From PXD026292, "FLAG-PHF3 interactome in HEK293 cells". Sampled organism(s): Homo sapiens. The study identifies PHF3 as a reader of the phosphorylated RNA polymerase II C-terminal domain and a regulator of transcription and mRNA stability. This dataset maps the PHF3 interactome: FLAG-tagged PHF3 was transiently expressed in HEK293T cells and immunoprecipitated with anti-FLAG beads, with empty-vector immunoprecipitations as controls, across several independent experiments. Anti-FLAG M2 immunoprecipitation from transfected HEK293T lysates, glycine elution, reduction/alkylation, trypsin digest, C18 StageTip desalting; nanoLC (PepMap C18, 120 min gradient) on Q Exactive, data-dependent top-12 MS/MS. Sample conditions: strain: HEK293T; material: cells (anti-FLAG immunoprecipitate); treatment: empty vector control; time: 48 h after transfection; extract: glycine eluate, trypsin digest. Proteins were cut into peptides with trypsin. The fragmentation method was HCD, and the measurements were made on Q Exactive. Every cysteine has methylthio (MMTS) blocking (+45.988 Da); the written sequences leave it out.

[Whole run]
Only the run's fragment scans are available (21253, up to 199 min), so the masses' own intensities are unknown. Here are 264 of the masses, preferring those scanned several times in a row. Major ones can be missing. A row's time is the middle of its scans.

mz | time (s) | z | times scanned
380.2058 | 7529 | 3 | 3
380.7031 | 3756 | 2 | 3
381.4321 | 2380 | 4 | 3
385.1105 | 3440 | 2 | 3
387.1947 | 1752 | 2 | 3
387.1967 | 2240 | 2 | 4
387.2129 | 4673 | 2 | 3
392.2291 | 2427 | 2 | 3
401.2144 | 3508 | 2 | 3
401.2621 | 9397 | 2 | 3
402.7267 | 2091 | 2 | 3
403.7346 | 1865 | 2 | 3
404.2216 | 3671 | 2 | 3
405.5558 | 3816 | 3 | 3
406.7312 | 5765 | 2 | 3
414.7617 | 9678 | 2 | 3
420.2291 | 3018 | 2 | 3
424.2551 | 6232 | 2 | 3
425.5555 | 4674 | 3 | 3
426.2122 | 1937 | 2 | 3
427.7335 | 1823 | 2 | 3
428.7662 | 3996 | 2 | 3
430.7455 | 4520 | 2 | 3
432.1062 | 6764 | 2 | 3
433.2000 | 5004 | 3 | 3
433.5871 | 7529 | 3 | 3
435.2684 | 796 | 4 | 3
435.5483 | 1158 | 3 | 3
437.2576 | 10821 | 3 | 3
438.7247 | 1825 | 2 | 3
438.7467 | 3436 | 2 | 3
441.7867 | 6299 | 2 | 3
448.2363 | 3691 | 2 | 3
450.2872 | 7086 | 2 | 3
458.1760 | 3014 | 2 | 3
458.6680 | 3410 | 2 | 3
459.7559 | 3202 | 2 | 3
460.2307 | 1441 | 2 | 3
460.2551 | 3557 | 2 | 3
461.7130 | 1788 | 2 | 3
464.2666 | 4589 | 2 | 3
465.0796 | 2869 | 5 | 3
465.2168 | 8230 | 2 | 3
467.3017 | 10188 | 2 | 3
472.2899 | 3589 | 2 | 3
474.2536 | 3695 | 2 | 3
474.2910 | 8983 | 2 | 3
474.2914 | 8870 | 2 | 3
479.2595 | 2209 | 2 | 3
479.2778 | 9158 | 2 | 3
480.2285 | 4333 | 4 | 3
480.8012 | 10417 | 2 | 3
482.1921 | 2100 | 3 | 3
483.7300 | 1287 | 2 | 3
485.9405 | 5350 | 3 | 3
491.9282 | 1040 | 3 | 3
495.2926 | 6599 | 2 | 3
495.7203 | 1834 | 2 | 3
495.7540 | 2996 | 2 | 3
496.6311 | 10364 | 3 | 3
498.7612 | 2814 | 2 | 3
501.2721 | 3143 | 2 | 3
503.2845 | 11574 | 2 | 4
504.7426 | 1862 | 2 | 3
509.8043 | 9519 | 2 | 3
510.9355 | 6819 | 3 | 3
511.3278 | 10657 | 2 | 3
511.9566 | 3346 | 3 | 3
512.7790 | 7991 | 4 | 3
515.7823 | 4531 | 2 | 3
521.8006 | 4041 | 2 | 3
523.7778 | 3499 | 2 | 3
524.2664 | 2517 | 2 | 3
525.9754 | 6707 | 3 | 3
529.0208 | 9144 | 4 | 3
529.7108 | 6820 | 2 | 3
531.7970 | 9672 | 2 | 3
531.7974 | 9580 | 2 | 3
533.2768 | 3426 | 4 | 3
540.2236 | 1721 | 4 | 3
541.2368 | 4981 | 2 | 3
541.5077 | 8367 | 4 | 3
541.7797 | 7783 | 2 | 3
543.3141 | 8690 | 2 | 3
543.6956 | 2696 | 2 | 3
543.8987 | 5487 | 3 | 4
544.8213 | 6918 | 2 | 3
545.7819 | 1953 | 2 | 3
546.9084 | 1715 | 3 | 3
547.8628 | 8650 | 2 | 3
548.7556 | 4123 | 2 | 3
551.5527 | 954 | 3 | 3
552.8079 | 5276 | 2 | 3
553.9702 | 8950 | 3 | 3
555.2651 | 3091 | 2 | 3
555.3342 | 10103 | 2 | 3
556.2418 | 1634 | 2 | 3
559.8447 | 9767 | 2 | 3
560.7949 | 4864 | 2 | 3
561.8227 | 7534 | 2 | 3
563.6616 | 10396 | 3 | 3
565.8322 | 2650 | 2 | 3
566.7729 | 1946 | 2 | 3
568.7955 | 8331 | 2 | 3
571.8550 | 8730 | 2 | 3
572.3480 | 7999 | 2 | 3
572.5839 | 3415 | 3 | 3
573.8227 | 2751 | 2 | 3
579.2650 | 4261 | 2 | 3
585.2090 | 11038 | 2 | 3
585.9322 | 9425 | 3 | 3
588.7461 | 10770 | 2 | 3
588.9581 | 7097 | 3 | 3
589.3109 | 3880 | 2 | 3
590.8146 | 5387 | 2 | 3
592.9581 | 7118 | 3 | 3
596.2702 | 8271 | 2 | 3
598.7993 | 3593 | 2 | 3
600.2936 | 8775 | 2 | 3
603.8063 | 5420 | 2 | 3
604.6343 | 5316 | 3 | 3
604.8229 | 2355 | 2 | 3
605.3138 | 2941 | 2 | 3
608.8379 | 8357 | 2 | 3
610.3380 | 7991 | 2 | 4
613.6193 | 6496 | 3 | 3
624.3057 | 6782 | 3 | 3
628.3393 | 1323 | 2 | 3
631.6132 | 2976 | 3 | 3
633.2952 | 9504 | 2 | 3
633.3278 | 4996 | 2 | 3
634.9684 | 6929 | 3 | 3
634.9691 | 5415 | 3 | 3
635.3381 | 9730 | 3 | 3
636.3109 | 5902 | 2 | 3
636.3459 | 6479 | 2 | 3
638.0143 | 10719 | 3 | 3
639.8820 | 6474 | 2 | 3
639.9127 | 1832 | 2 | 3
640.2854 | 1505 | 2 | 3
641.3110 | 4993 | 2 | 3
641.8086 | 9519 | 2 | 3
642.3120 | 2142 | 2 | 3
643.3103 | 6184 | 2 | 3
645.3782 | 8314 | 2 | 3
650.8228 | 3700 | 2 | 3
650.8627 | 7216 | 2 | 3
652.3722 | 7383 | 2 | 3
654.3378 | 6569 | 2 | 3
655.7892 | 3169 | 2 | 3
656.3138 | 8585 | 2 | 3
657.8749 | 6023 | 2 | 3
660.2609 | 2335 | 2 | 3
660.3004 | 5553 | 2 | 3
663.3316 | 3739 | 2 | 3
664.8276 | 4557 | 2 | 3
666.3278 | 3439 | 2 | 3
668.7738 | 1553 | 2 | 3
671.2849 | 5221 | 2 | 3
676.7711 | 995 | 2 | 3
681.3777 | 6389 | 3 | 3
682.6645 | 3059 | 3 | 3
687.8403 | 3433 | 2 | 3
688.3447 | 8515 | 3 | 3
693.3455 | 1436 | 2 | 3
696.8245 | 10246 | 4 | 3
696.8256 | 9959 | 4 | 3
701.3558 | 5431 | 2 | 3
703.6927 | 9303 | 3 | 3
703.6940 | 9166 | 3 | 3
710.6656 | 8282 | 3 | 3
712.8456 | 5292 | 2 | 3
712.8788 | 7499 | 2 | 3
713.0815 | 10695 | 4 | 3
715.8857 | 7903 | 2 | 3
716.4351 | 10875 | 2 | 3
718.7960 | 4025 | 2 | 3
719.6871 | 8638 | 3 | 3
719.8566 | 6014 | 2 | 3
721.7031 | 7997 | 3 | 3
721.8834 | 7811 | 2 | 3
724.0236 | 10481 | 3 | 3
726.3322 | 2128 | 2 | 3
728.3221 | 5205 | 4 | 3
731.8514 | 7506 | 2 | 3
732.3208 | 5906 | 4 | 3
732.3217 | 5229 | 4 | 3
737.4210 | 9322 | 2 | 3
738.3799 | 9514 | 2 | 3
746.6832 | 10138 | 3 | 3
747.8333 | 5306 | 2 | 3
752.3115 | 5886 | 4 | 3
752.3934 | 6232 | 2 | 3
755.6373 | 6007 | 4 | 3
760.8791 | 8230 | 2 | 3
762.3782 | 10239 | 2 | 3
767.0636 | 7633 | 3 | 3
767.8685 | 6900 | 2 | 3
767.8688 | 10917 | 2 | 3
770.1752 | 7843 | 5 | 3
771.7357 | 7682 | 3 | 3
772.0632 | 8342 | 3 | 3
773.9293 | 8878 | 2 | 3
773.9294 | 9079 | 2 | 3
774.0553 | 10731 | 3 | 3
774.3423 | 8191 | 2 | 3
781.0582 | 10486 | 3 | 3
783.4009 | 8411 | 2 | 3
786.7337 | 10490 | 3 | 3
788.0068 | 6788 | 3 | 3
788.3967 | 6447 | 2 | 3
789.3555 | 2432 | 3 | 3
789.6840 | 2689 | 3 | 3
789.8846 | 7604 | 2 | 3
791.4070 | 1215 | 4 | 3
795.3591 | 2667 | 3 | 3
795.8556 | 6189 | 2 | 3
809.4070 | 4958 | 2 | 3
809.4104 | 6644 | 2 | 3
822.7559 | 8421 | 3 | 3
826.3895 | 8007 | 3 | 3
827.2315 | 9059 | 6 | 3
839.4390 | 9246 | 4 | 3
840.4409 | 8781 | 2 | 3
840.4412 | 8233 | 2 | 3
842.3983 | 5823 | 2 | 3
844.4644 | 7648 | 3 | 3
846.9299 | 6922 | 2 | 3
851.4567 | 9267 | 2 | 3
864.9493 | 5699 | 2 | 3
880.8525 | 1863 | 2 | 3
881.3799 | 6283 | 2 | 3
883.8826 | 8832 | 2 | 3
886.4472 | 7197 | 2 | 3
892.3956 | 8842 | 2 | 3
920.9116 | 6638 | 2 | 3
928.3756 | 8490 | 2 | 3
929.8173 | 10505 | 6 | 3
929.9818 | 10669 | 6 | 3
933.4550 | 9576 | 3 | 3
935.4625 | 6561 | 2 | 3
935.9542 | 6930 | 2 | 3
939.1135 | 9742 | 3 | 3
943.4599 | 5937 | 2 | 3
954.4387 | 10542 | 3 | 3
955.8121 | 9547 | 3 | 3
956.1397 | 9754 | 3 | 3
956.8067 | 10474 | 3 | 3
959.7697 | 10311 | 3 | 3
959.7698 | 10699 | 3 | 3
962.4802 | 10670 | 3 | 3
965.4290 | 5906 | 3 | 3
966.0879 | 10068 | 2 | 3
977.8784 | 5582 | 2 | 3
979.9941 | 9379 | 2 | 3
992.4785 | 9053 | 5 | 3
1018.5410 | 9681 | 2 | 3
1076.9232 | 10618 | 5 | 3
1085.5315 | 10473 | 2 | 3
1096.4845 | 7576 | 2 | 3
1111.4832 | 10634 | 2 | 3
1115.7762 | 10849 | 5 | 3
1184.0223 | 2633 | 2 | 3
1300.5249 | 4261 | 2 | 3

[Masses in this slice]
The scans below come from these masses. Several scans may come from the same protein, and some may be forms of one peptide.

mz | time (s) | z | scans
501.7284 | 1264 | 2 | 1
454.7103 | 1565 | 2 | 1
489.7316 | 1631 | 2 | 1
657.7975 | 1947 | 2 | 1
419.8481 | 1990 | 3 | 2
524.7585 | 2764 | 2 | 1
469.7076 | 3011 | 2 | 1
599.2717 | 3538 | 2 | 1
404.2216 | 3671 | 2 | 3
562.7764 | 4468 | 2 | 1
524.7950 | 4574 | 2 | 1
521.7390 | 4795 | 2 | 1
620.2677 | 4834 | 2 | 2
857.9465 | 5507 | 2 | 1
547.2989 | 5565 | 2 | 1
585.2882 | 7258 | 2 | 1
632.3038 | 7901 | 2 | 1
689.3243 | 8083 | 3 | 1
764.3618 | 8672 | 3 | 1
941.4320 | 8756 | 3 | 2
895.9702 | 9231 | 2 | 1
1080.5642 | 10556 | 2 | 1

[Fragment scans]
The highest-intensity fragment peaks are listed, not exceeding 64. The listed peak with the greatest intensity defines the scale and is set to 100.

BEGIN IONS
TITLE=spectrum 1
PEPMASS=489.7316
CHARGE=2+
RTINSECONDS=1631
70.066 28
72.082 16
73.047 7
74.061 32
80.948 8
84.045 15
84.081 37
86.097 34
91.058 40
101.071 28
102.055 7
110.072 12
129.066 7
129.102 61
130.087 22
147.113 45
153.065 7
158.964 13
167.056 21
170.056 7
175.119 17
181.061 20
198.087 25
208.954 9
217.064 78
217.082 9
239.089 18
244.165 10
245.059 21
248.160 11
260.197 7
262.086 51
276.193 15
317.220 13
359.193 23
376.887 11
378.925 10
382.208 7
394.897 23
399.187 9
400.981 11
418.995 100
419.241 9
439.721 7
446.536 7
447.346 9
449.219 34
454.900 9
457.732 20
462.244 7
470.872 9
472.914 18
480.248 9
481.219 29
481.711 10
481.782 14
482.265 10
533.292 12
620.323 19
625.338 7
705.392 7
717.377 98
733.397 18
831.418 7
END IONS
Leading candidate: M[Oxidation]NPSSEGLK
Confidence: 0.99
Interpreted peaks: 70.066 [imm P]; 84.045 [imm E-H2O]; 84.081 [imm K-NH3]; 86.097 [imm L/I]; 102.055 [imm E]; 129.102 [y1-H2O]; 130.087 [y1-NH3]; 147.113 [y1]; 198.087 [b2-CH4SO]; 245.059 [b2-NH3]; 260.197 [y2]; 262.086 [b2]; 317.220 [y3]; 359.193 [y7 2+]; 457.732 [precursor-CH4SO 2+]; 481.219 [precursor-NH3 2+]; 533.292 [y5]; 620.323 [y6]; 717.377 [y7]; 831.418 [y8]

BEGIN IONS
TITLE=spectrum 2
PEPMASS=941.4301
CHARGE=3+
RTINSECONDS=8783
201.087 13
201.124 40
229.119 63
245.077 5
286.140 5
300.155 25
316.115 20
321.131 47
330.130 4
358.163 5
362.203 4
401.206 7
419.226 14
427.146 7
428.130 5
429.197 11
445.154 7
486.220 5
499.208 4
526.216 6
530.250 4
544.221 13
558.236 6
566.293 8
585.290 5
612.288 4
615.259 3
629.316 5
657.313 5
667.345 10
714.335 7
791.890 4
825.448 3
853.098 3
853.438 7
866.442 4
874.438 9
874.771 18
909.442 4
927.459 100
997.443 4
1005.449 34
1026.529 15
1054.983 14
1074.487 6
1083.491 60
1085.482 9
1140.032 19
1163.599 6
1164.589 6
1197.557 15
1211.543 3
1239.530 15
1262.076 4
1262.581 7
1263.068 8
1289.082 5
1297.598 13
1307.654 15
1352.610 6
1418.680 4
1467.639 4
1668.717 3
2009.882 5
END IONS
Leading candidate: no reliable match

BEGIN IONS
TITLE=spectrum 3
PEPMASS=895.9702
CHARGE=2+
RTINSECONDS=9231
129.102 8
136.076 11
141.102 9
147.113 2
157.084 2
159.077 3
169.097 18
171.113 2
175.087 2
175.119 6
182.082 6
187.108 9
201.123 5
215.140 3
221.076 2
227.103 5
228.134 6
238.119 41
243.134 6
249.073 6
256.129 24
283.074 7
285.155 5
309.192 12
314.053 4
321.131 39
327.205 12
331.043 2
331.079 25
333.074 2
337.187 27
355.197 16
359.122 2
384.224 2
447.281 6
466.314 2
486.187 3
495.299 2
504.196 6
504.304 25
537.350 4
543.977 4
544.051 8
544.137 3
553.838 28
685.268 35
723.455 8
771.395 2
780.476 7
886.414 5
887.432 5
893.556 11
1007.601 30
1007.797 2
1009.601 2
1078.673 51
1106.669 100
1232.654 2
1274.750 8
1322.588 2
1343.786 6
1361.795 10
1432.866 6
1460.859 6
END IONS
Leading candidate: RPLVASVGLNVPASVCY
Confidence: 0.99
Interpreted peaks: 136.076 [imm Y]; 141.102 [int PA-CO]; 159.077 [int AS]; 169.097 [int PA]; 171.113 [int VA]; 182.082 [y1]; 187.108 [int SV]; 221.076 [int VC-CO]; 228.134 [int LN]; 238.119 [int PAS-H2O]; 249.073 [int VC]; 256.129 [int PAS]; 285.155 [int GLN]; 327.205 [int LNV]; 331.079 [y2]; 355.197 [int VPAS]; 384.224 [int VGLN]; 447.281 [b9 2+]; 466.314 [b4]; 495.299 [b10-H2O 2+]; 504.196 [int PASVC]; 504.304 [b10 2+]; 537.350 [b5]; 553.838 [b11 2+]; 685.268 [y6]; 723.455 [b7]; 780.476 [b8]; 893.556 [b9]; 1007.601 [b10]; 1078.673 [a11]; 1106.669 [b11]; 1274.750 [b13]; 1343.786 [b14-H2O]; 1361.795 [b14]; 1432.866 [a15]; 1460.859 [b15]

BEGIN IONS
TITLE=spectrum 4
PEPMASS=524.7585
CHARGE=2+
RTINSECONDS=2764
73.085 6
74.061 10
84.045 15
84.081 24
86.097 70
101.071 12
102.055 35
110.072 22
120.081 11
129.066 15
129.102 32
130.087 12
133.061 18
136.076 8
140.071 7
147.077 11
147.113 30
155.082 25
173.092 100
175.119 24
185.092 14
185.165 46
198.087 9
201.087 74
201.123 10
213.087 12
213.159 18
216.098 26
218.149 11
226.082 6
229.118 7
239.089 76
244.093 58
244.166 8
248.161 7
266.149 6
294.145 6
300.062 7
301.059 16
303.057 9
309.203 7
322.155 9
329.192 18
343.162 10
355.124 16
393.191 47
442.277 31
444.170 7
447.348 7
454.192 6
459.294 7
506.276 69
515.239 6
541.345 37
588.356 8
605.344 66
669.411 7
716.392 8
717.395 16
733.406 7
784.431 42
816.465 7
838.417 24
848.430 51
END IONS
Leading candidate: AEN[Deamidated]QVLAM[Oxidation]R
Confidence: 0.95
Interpreted peaks: 84.045 [imm E-H2O]; 86.097 [imm L/I]; 101.071 [imm Q]; 102.055 [imm E]; 173.092 [a2]; 175.119 [y1]; 201.087 [b2]; 322.155 [y2]; 329.192 [y3-CH4SO]; 343.162 [int N[Deamidated]QV]; 393.191 [y3]; 442.277 [y4-CH4SO]; 444.170 [b4]; 506.276 [y4]; 541.345 [y5-CH4SO]; 605.344 [y5]; 733.406 [y6]; 784.431 [y7-CH4SO]; 848.430 [y7]

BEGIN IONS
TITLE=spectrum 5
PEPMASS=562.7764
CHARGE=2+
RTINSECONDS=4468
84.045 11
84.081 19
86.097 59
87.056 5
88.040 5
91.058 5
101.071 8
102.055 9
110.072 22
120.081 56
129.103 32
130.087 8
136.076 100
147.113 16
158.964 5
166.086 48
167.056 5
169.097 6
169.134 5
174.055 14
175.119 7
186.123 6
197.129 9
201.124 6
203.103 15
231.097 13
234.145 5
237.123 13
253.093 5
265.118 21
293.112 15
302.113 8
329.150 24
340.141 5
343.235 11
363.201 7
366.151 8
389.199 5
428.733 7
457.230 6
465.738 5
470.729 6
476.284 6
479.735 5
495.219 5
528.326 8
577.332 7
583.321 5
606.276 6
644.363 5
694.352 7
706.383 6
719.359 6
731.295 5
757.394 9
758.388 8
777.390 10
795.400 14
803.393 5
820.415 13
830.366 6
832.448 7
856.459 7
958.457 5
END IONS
Leading candidate: YELLSEENK
Confidence: 0.85
Interpreted peaks: 84.045 [imm E-H2O]; 84.081 [imm K-NH3]; 86.097 [imm L/I]; 87.056 [imm N]; 102.055 [imm E]; 129.103 [y1-H2O]; 130.087 [y1-NH3]; 136.076 [imm Y]; 147.113 [y1]; 265.118 [a2]; 293.112 [b2]; 606.276 [y5]; 719.359 [y6]; 832.448 [y7]

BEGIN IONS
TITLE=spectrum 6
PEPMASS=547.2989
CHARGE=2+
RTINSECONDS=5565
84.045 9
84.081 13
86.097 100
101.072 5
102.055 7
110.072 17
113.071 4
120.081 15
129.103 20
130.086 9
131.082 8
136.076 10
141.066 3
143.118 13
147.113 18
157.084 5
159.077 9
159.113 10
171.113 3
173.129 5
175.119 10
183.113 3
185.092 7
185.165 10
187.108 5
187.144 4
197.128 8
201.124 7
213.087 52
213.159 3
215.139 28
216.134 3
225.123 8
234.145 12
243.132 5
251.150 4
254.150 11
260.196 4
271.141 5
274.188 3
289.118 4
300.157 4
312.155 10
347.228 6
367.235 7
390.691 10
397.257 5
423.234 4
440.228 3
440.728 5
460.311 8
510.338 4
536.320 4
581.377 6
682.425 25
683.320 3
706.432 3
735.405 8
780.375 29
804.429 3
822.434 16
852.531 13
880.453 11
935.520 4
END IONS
Leading candidate: unassigned

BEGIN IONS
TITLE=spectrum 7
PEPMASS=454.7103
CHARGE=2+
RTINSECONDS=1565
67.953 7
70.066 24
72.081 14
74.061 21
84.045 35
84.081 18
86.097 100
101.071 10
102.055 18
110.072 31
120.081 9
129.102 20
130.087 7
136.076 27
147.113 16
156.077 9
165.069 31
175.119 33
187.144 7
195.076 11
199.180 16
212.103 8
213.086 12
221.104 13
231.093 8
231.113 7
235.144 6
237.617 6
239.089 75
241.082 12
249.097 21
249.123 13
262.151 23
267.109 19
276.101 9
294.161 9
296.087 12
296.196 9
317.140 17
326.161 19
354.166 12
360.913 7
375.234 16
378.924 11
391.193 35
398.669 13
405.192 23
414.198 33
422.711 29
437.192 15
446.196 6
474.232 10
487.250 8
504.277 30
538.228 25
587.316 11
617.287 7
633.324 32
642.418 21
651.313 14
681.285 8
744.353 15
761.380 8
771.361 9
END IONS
Leading candidate: M[Oxidation]QEESLR
Confidence: 0.99
Interpreted peaks: 84.045 [imm E-H2O]; 86.097 [imm L/I]; 101.071 [imm Q]; 102.055 [imm E]; 175.119 [y1]; 212.103 [b2-CH4SO]; 276.101 [b2]; 375.234 [y3]; 422.711 [precursor-CH4SO 2+]; 446.196 [precursor-NH3 2+]; 487.250 [y4-NH3]; 504.277 [y4]; 633.324 [y5]; 744.353 [y6-NH3]; 761.380 [y6]

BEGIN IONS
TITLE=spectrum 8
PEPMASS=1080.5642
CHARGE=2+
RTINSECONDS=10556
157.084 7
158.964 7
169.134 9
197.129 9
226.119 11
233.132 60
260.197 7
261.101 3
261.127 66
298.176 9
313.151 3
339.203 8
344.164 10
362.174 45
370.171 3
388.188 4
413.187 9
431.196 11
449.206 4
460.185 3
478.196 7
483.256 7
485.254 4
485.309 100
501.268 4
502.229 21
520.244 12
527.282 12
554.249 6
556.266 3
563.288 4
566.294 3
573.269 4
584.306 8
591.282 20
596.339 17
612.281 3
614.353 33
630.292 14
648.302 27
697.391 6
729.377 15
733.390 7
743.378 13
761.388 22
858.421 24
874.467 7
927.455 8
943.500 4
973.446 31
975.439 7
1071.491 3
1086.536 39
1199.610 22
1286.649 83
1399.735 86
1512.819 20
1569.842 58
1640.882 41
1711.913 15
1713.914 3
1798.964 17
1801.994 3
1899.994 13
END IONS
Leading candidate: M[Oxidation]ITSAAGIISLLDEDEPQLK
Confidence: 0.99
Interpreted peaks: 197.129 [b2-CH4SO]; 226.119 [int PQ]; 233.132 [a2]; 260.197 [y2]; 261.127 [b2]; 298.176 [b3-CH4SO]; 339.203 [int PQL]; 344.164 [b3-H2O]; 362.174 [b3]; 431.196 [b4-H2O]; 449.206 [b4]; 485.309 [y4]; 502.229 [b5-H2O]; 520.244 [b5]; 527.282 [b6-CH4SO]; 563.288 [a6]; 573.269 [b6-H2O]; 584.306 [b7-CH4SO]; 591.282 [b6]; 596.339 [y5-H2O]; 614.353 [y5]; 630.292 [b7-H2O]; 648.302 [b7]; 697.391 [b8-CH4SO]; 729.377 [y6]; 733.390 [a8]; 743.378 [b8-H2O]; 761.388 [b8]; 858.421 [y7]; 874.467 [b9]; 943.500 [b10-H2O]; 973.446 [y8]; 1086.536 [y9]; 1199.610 [y10]; 1286.649 [y11]; 1399.735 [y12]; 1512.819 [y13]; 1569.842 [y14]; 1640.882 [y15]; 1711.913 [y16]; 1899.994 [y18]

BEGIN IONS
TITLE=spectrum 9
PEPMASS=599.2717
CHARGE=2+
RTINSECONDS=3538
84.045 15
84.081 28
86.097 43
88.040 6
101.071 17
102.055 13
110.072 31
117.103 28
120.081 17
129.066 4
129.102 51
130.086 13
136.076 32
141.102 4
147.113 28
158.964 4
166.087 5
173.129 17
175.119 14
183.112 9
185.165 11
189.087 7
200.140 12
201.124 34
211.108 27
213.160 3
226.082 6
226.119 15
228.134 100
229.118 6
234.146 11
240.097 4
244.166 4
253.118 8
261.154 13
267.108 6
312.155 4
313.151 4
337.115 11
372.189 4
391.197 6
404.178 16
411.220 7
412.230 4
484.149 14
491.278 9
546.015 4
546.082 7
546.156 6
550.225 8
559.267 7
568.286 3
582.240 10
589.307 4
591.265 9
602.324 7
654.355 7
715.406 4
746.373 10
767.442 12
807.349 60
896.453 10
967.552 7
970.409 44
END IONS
Leading candidate: VQYPQSQACK
Confidence: 0.90
Interpreted peaks: 84.045 [imm Q-NH3]; 84.081 [imm K-NH3]; 101.071 [imm Q]; 129.102 [y1-H2O]; 130.086 [y1-NH3]; 136.076 [imm Y]; 147.113 [y1]; 200.140 [a2]; 211.108 [b2-NH3]; 228.134 [b2]; 313.151 [int PQS]; 391.197 [b3]; 404.178 [y7 2+]; 582.240 [y5]; 807.349 [y7]; 970.409 [y8]

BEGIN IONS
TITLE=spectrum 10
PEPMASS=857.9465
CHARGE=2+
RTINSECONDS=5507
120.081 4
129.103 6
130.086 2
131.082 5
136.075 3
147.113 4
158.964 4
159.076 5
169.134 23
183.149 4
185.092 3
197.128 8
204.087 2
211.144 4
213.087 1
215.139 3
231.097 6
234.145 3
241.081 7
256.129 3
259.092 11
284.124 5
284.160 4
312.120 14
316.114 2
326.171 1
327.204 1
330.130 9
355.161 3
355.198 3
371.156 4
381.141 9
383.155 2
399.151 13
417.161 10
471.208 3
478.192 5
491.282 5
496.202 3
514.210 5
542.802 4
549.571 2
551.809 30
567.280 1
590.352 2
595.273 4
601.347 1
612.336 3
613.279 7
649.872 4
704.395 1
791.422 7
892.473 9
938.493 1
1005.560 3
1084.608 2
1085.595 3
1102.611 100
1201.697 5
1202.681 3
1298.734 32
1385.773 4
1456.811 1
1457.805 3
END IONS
Leading candidate: EEASPVPLTSNVGSTVK
Confidence: 0.99
Interpreted peaks: 129.103 [y1-H2O]; 130.086 [y1-NH3]; 131.082 [int AS-CO]; 147.113 [y1]; 159.076 [int AS]; 169.134 [int PV-CO]; 183.149 [int PL-CO]; 185.092 [int SP]; 197.128 [int PV]; 211.144 [int PL]; 215.139 [int LT]; 231.097 [a2]; 241.081 [b2-H2O]; 256.129 [int ASP]; 259.092 [b2]; 284.160 [int SPV]; 312.120 [b3-H2O]; 330.130 [b3]; 355.198 [int ASPV]; 399.151 [b4-H2O]; 417.161 [b4]; 491.282 [y5]; 496.202 [b5-H2O]; 514.210 [b5]; 542.802 [y11-H2O 2+]; 551.809 [y11 2+]; 590.352 [y6]; 595.273 [b6-H2O]; 601.347 [y12 2+]; 612.336 [int PLTSNV]; 613.279 [b6]; 649.872 [y13 2+]; 704.395 [y7]; 791.422 [y8]; 892.473 [y9]; 1005.560 [y10]; 1084.608 [y11-H2O]; 1085.595 [y11-NH3]; 1102.611 [y11]; 1298.734 [y13]; 1385.773 [y14]; 1456.811 [y15]

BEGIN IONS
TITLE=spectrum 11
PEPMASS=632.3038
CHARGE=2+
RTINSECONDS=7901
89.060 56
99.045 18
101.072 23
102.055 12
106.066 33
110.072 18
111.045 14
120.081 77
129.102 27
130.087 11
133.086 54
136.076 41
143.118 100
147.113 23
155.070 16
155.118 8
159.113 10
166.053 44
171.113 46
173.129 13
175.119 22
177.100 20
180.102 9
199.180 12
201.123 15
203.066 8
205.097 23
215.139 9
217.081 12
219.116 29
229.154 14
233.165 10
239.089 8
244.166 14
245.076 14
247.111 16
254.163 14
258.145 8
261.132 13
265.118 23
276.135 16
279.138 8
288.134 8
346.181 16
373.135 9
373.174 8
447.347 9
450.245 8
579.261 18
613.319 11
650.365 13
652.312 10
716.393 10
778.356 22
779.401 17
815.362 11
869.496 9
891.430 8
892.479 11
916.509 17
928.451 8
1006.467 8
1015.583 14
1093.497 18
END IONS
Leading candidate: GISDLAQHYLM[Oxidation]
Confidence: 0.99
Interpreted peaks: 101.072 [imm Q]; 102.055 [y1-CH4SO]; 110.072 [imm H]; 136.076 [imm Y]; 143.118 [a2]; 166.053 [y1]; 171.113 [b2]; 215.139 [y2-CH4SO]; 258.145 [b3]; 279.138 [y2]; 373.174 [b4]; 450.245 [int LAQH]; 579.261 [y4]; 778.356 [y6]; 1006.467 [y8]; 1093.497 [y9]

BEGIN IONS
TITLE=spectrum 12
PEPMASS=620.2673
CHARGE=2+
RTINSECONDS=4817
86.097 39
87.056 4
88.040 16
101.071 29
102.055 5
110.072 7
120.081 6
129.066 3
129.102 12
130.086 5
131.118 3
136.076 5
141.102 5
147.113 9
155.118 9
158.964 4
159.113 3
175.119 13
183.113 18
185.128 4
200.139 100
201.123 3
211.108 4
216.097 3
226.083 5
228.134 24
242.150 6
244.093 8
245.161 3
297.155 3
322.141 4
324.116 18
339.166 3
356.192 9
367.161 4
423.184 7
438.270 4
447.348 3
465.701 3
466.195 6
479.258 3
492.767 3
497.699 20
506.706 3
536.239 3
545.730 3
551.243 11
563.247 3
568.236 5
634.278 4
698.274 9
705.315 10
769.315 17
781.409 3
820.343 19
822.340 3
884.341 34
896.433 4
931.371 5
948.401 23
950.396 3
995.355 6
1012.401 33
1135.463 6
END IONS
Leading candidate: NLQDAM[Oxidation]QVCR
Confidence: 0.99
Interpreted peaks: 86.097 [imm L/I]; 87.056 [a1]; 88.040 [imm D]; 101.071 [imm Q]; 175.119 [y1]; 200.139 [a2]; 211.108 [b2-NH3]; 216.097 [int QD-CO]; 228.134 [b2]; 242.150 [int LQ]; 244.093 [int QD]; 324.116 [y2]; 339.166 [b3-NH3]; 356.192 [b3]; 423.184 [y3]; 497.699 [y8-H2O 2+]; 506.706 [y8 2+]; 551.243 [y4]; 563.247 [y9 2+]; 634.278 [y5-CH4SO]; 698.274 [y5]; 705.315 [y6-CH4SO]; 769.315 [y6]; 820.343 [y7-CH4SO]; 884.341 [y7]; 948.401 [y8-CH4SO]; 1012.401 [y8]

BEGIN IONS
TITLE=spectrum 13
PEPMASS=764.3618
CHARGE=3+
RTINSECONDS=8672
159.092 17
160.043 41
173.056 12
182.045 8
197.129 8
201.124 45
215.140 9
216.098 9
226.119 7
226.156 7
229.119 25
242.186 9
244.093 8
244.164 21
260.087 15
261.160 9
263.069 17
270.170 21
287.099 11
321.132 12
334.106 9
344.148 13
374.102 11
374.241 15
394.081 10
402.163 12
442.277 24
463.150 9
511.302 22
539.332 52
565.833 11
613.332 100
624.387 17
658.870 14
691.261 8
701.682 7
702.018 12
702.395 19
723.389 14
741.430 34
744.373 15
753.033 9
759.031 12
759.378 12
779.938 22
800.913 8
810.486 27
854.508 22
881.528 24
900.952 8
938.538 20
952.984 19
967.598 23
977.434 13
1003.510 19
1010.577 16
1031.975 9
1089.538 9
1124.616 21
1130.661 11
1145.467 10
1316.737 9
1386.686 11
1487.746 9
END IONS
Leading candidate: VEDM[Oxidation]AELTCLNEASVLHNLK
Confidence: 0.99
Interpreted peaks: 201.124 [a2]; 229.119 [b2]; 242.186 [y2-H2O]; 334.106 [int DM[Oxidation]A]; 344.148 [b3]; 374.241 [y3]; 402.163 [int NEAS]; 463.150 [int EDM[Oxidation]A]; 511.302 [y4]; 624.387 [y5]; 691.261 [b6]; 744.373 [y13 2+]; 800.913 [y14 2+]; 810.486 [y7]; 881.528 [y8]; 900.952 [y16 2+]; 1010.577 [y9]; 1031.975 [y18 2+]; 1124.616 [y10]; 1386.686 [y12]; 1487.746 [y13]

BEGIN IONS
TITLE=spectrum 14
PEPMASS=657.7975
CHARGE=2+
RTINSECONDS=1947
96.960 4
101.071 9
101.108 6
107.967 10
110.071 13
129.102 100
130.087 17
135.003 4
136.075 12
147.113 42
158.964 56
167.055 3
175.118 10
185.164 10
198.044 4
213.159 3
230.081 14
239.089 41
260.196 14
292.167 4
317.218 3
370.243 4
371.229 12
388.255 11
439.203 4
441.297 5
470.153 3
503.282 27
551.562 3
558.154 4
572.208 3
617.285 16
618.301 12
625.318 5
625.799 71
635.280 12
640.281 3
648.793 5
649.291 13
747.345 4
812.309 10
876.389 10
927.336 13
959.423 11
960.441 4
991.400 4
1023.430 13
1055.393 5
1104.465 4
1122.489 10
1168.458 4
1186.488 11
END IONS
Leading candidate: KYM[Oxidation]EEN[Deamidated]DQLK
Confidence: 0.99
Interpreted peaks: 101.071 [imm Q]; 101.108 [a1]; 129.102 [y1-H2O]; 130.087 [y1-NH3]; 136.075 [imm Y]; 147.113 [y1]; 260.196 [y2]; 292.167 [b2]; 370.243 [y3-H2O]; 371.229 [y3-NH3]; 388.255 [y3]; 439.203 [b3]; 503.282 [y4]; 618.301 [y5]; 625.799 [precursor-CH4SO 2+]; 648.793 [precursor-H2O 2+]; 649.291 [precursor-NH3 2+]; 747.345 [y6]; 812.309 [b6]; 876.389 [y7]; 927.336 [b7]; 959.423 [y8-CH4SO]; 991.400 [b8-CH4SO]; 1023.430 [y8]; 1055.393 [b8]; 1122.489 [y9-CH4SO]; 1186.488 [y9]

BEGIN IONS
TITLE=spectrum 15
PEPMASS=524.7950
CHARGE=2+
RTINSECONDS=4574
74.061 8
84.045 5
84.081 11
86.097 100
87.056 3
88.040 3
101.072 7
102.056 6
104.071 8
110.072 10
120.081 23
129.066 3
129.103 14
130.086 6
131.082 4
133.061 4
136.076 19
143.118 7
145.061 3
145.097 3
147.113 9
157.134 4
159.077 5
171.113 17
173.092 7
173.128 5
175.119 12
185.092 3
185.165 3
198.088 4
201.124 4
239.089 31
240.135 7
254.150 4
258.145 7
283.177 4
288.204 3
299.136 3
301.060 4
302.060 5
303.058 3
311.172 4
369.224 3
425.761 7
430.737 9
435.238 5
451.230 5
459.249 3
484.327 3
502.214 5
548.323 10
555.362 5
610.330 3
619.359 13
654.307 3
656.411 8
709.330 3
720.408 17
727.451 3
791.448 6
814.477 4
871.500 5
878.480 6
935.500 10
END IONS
Leading candidate: LGSATALM[Oxidation]IR
Confidence: 0.99
Interpreted peaks: 74.061 [imm T]; 86.097 [imm L/I]; 131.082 [int SA-CO]; 143.118 [a2]; 145.061 [int GS]; 145.097 [int AT-CO]; 159.077 [int SA]; 171.113 [b2]; 173.092 [int AT]; 175.119 [y1]; 240.135 [b3-H2O]; 258.145 [b3]; 288.204 [y2]; 311.172 [b4-H2O]; 430.737 [y8-H2O 2+]; 435.238 [y3]; 459.249 [y9-H2O 2+]; 484.327 [y4-CH4SO]; 548.323 [y4]; 555.362 [y5-CH4SO]; 619.359 [y5]; 656.411 [y6-CH4SO]; 720.408 [y6]; 727.451 [y7-CH4SO]; 791.448 [y7]; 814.477 [y8-CH4SO]; 871.500 [y9-CH4SO]; 878.480 [y8]; 935.500 [y9]

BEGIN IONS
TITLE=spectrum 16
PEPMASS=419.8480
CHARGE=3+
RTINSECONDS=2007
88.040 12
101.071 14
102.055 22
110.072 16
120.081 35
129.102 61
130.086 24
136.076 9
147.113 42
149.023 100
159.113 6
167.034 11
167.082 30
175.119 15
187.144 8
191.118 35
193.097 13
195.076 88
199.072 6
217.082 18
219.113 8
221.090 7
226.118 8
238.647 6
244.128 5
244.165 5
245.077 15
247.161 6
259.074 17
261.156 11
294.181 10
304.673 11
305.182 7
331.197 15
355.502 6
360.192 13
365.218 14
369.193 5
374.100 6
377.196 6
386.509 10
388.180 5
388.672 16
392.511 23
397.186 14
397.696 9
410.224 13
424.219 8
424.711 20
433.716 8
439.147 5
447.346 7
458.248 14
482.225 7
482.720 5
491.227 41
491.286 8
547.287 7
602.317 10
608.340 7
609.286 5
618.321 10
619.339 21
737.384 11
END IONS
Leading candidate: EM[Oxidation]DEEDKAFK
Confidence: 0.99
Interpreted peaks: 88.040 [imm D]; 102.055 [a1]; 120.081 [imm F]; 129.102 [y1-H2O]; 130.086 [y1-NH3]; 147.113 [y1]; 238.647 [y4-NH3 2+]; 247.161 [y4 2+]; 259.074 [b2-H2O]; 294.181 [y2]; 304.673 [y5 2+]; 360.192 [y6-H2O 2+]; 365.218 [y3]; 369.193 [y6 2+]; 374.100 [b3-H2O]; 424.711 [y7-H2O 2+]; 433.716 [y7 2+]; 482.225 [y8-H2O 2+]; 482.720 [y8-NH3 2+]; 491.227 [y8 2+]; 608.340 [y5]; 737.384 [y6]

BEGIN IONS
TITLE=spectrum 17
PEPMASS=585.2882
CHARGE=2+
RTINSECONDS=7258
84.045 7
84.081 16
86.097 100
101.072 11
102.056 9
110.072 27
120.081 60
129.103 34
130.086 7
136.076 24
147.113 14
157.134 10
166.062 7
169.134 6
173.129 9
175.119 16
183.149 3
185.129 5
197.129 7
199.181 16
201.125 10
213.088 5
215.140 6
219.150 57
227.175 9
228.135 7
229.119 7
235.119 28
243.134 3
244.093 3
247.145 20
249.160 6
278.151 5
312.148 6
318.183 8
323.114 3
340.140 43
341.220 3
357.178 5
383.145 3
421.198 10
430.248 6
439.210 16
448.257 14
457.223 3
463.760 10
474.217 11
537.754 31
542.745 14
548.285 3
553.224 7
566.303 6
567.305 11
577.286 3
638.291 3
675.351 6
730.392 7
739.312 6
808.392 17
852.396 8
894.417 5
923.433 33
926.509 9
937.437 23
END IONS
Leading candidate: FVALENISCK
Confidence: 0.99
Interpreted peaks: 84.045 [imm E-H2O]; 84.081 [imm K-NH3]; 86.097 [imm L/I]; 102.056 [imm E]; 120.081 [imm F]; 129.103 [y1-H2O]; 130.086 [y1-NH3]; 147.113 [y1]; 219.150 [a2]; 247.145 [b2]; 318.183 [b3]; 357.178 [int LEN]; 383.145 [y3]; 739.312 [y6]; 852.396 [y7]; 923.433 [y8]

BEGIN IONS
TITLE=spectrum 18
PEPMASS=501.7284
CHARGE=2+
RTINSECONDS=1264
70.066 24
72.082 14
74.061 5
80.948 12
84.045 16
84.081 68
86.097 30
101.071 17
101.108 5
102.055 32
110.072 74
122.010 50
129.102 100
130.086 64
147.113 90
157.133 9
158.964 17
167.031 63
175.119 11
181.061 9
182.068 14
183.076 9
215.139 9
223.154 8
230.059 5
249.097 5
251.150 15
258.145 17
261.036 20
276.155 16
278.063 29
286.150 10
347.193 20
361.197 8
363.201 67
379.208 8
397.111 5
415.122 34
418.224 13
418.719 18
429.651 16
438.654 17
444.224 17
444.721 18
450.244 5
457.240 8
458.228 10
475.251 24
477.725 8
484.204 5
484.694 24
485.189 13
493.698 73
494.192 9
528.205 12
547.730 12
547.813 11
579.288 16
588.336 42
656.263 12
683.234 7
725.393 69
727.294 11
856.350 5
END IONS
Leading candidate: CQHLQAEK
Confidence: 0.99
Interpreted peaks: 84.045 [imm E-H2O]; 84.081 [imm K-NH3]; 86.097 [imm L/I]; 101.071 [imm Q]; 101.108 [imm K]; 102.055 [imm E]; 110.072 [imm H]; 122.010 [a1]; 129.102 [y1-H2O]; 130.086 [y1-NH3]; 147.113 [y1]; 223.154 [int HL-CO]; 251.150 [int HL]; 258.145 [y2-H2O]; 261.036 [b2-NH3]; 276.155 [y2]; 278.063 [b2]; 347.193 [y3]; 363.201 [y6 2+]; 379.208 [int QHL]; 397.111 [b3-H2O]; 415.122 [b3]; 418.224 [y7-H2O 2+]; 418.719 [y7-NH3 2+]; 450.244 [int HLQA]; 457.240 [y4-H2O]; 458.228 [y4-NH3]; 475.251 [y4]; 528.205 [b4]; 588.336 [y5]; 656.263 [b5]; 725.393 [y6]; 856.350 [b7]

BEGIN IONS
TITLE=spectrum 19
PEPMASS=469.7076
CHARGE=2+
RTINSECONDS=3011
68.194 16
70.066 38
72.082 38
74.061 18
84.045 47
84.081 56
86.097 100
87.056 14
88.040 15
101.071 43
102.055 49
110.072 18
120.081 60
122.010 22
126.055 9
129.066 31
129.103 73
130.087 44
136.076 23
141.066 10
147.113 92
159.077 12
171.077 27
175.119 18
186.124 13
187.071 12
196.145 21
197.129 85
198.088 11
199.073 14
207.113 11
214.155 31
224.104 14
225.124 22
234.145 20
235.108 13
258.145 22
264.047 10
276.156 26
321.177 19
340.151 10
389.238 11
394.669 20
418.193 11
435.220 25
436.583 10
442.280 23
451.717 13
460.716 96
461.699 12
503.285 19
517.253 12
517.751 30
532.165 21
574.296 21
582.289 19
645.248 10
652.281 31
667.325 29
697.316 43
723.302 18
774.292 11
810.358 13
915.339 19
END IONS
Leading candidate: QSACNLEK
Confidence: 0.99
Interpreted peaks: 84.045 [imm E-H2O]; 84.081 [imm K-NH3]; 86.097 [imm L/I]; 87.056 [imm N]; 101.071 [a1]; 102.055 [imm E]; 129.103 [y1-H2O]; 130.087 [y1-NH3]; 147.113 [y1]; 198.088 [b2-H2O]; 199.073 [b2-NH3]; 258.145 [y2-H2O]; 276.156 [y2]; 389.238 [y3]; 503.285 [y4]; 532.165 [b5-H2O]; 645.248 [b6-H2O]; 652.281 [y5]; 723.302 [y6]; 774.292 [b7-H2O]; 810.358 [y7]
Probable second peptide in the scan: QLDFNSSK, 2+, precursor 469.73. Ions: 234.145 [y2]; 321.177 [y3]; 435.220 [y4]; 582.289 [y5]; 697.316 [y6]

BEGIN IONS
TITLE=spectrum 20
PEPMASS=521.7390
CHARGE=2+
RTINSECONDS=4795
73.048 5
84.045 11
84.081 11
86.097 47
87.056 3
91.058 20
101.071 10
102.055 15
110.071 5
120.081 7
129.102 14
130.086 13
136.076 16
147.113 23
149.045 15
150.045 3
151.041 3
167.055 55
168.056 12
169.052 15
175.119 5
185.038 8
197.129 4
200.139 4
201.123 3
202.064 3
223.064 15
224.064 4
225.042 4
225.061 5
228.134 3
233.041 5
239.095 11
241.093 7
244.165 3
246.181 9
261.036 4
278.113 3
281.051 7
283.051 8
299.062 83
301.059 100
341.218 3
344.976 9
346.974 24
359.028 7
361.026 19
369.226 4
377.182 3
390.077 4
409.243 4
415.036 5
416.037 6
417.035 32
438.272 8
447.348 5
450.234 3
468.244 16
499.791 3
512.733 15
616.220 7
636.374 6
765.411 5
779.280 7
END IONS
Leading candidate: QCEINYVK
Confidence: 0.99
Interpreted peaks: 84.045 [imm E-H2O]; 84.081 [imm K-NH3]; 86.097 [imm L/I]; 87.056 [imm N]; 101.071 [a1]; 102.055 [imm E]; 129.102 [y1-H2O]; 130.086 [y1-NH3]; 136.076 [imm Y]; 147.113 [y1]; 246.181 [y2]; 261.036 [b2-NH3]; 377.182 [int NYV]; 390.077 [b3-NH3]; 409.243 [y3]; 512.733 [precursor-H2O 2+]; 616.220 [b5-H2O]; 636.374 [y5]; 765.411 [y6]; 779.280 [b6-H2O]

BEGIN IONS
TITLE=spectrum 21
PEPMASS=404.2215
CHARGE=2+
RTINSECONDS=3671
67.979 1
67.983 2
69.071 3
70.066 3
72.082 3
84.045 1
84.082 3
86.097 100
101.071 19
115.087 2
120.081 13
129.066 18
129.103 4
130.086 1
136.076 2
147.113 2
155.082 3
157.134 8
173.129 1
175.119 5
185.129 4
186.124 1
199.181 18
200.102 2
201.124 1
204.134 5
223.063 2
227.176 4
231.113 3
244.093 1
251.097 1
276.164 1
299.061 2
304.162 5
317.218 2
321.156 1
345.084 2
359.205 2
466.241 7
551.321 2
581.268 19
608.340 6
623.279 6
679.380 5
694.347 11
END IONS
Leading candidate: GAAGFSIGK
Confidence: 0.99
Interpreted peaks: 84.082 [imm K-NH3]; 86.097 [imm L/I]; 101.071 [a2]; 120.081 [imm F]; 129.066 [b2]; 129.103 [y1-H2O]; 130.086 [y1-NH3]; 147.113 [y1]; 173.129 [int SI-CO]; 186.124 [y2-H2O]; 200.102 [b3]; 201.124 [int SI]; 204.134 [y2]; 276.164 [y5 2+]; 317.218 [y3]; 551.321 [y5]; 608.340 [y6]; 679.380 [y7]

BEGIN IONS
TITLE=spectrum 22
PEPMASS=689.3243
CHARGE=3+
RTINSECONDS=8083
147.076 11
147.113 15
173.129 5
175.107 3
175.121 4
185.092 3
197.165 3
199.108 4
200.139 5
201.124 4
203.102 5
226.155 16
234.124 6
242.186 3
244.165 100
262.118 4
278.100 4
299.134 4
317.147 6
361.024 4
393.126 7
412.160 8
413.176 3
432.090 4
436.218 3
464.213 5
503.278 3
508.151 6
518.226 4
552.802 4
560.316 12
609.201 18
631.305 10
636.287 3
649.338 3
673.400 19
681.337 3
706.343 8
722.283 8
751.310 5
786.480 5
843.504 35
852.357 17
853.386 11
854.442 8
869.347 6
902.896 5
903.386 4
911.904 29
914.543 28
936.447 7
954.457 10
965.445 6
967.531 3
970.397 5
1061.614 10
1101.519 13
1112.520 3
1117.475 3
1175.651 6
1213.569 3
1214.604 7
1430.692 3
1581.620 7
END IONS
Leading candidate: KIGDEYFTFITDCKDPK
Confidence: 0.99
Interpreted peaks: 147.113 [y1]; 199.108 [b4-NH3 2+]; 226.155 [y2-H2O]; 242.186 [b2]; 244.165 [y2]; 278.100 [int CK]; 393.126 [int DCK]; 508.151 [int DCKD]; 636.287 [y5]; 649.338 [b11-H2O 2+]; 706.343 [b6]; 751.310 [y6]; 852.357 [y7]; 902.896 [b15-H2O 2+]; 903.386 [b15-NH3 2+]; 911.904 [b15 2+]; 936.447 [b8-H2O]; 954.457 [b8]; 965.445 [y8]; 1101.519 [b9]; 1112.520 [y9]; 1213.569 [y10]; 1214.604 [b10]; 1430.692 [b12]
Probable second peptide in the scan: TTNFAGILSQGLR, 2+, precursor 689.38. Ions: 175.121 [y1]; 203.102 [b2]; 317.147 [b3]; 464.213 [b4]; 560.316 [y5]; 673.400 [y6]; 786.480 [y7]; 843.504 [y8]; 914.543 [y9]; 1061.614 [y10]; 1175.651 [y11]

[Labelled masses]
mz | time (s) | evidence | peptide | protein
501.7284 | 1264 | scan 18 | CQHLQAEK | MYH9
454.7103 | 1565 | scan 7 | M[Oxidation]QEESLR | SLAIN2
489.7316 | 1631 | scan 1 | M[Oxidation]NPSSEGLK | DYNC1H1
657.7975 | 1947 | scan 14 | KYM[Oxidation]EEN[Deamidated]DQLK | BCAP31
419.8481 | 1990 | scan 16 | EM[Oxidation]DEEDKAFK | TMA7
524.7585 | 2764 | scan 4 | AEN[Deamidated]QVLAM[Oxidation]R | BCAP31
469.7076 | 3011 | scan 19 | QSACNLEK | MYH9
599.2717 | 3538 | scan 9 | VQYPQSQACK | DYNC1H1
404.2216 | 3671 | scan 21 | GAAGFSIGK | MRPS5
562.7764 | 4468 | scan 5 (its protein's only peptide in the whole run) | YELLSEENK | BAZ1A (rests on one peptide)
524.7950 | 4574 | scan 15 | LGSATALM[Oxidation]IR | MRPS2
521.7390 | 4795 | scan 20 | QCEINYVK | FRG1
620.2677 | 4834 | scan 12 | NLQDAM[Oxidation]QVCR | CCT3
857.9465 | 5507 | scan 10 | EEASPVPLTSNVGSTVK | SYNRG
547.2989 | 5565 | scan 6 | unassigned | -
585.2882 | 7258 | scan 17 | FVALENISCK | NPLOC4
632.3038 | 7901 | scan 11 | GISDLAQHYLM[Oxidation] | CCT3
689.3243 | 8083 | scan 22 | KIGDEYFTFITDCKDPK | CCT3
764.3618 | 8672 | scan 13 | VEDM[Oxidation]AELTCLNEASVLHNLK | MYH9 (or a close relative)
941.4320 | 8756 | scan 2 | unassigned | -
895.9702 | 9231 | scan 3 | RPLVASVGLNVPASVCY | UQCRFS1 (or a close relative)
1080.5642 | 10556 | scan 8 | M[Oxidation]ITSAAGIISLLDEDEPQLK | PSMD1

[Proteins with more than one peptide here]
- Scans 1 and 9: 2 peptides of Cytoplasmic dynein 1 heavy chain 1 (DYNC1H1, Q14204). These scans cover residues 625-634 and 3068-3076 of its 4646 residues.
- Scans 4 and 14: 2 peptides of B-cell receptor-associated protein 31 (BCAP31, P51572). These scans cover residues 149-158 and 205-213 of its 246 residues.
- Scans 11, 12 and 22: 3 peptides of T-complex protein 1 subunit gamma (CCT3, P49368). These scans cover residues 295-305, 354-370 and 390-399 of its 545 residues.
- Scans 13, 18 and 19: 3 peptides of Myosin-9 (MYH9, P35579). These scans cover residues 83-102, 931-938 and 1434-1441 of its 1960 residues. 1 of the peptides could also come from a close relative.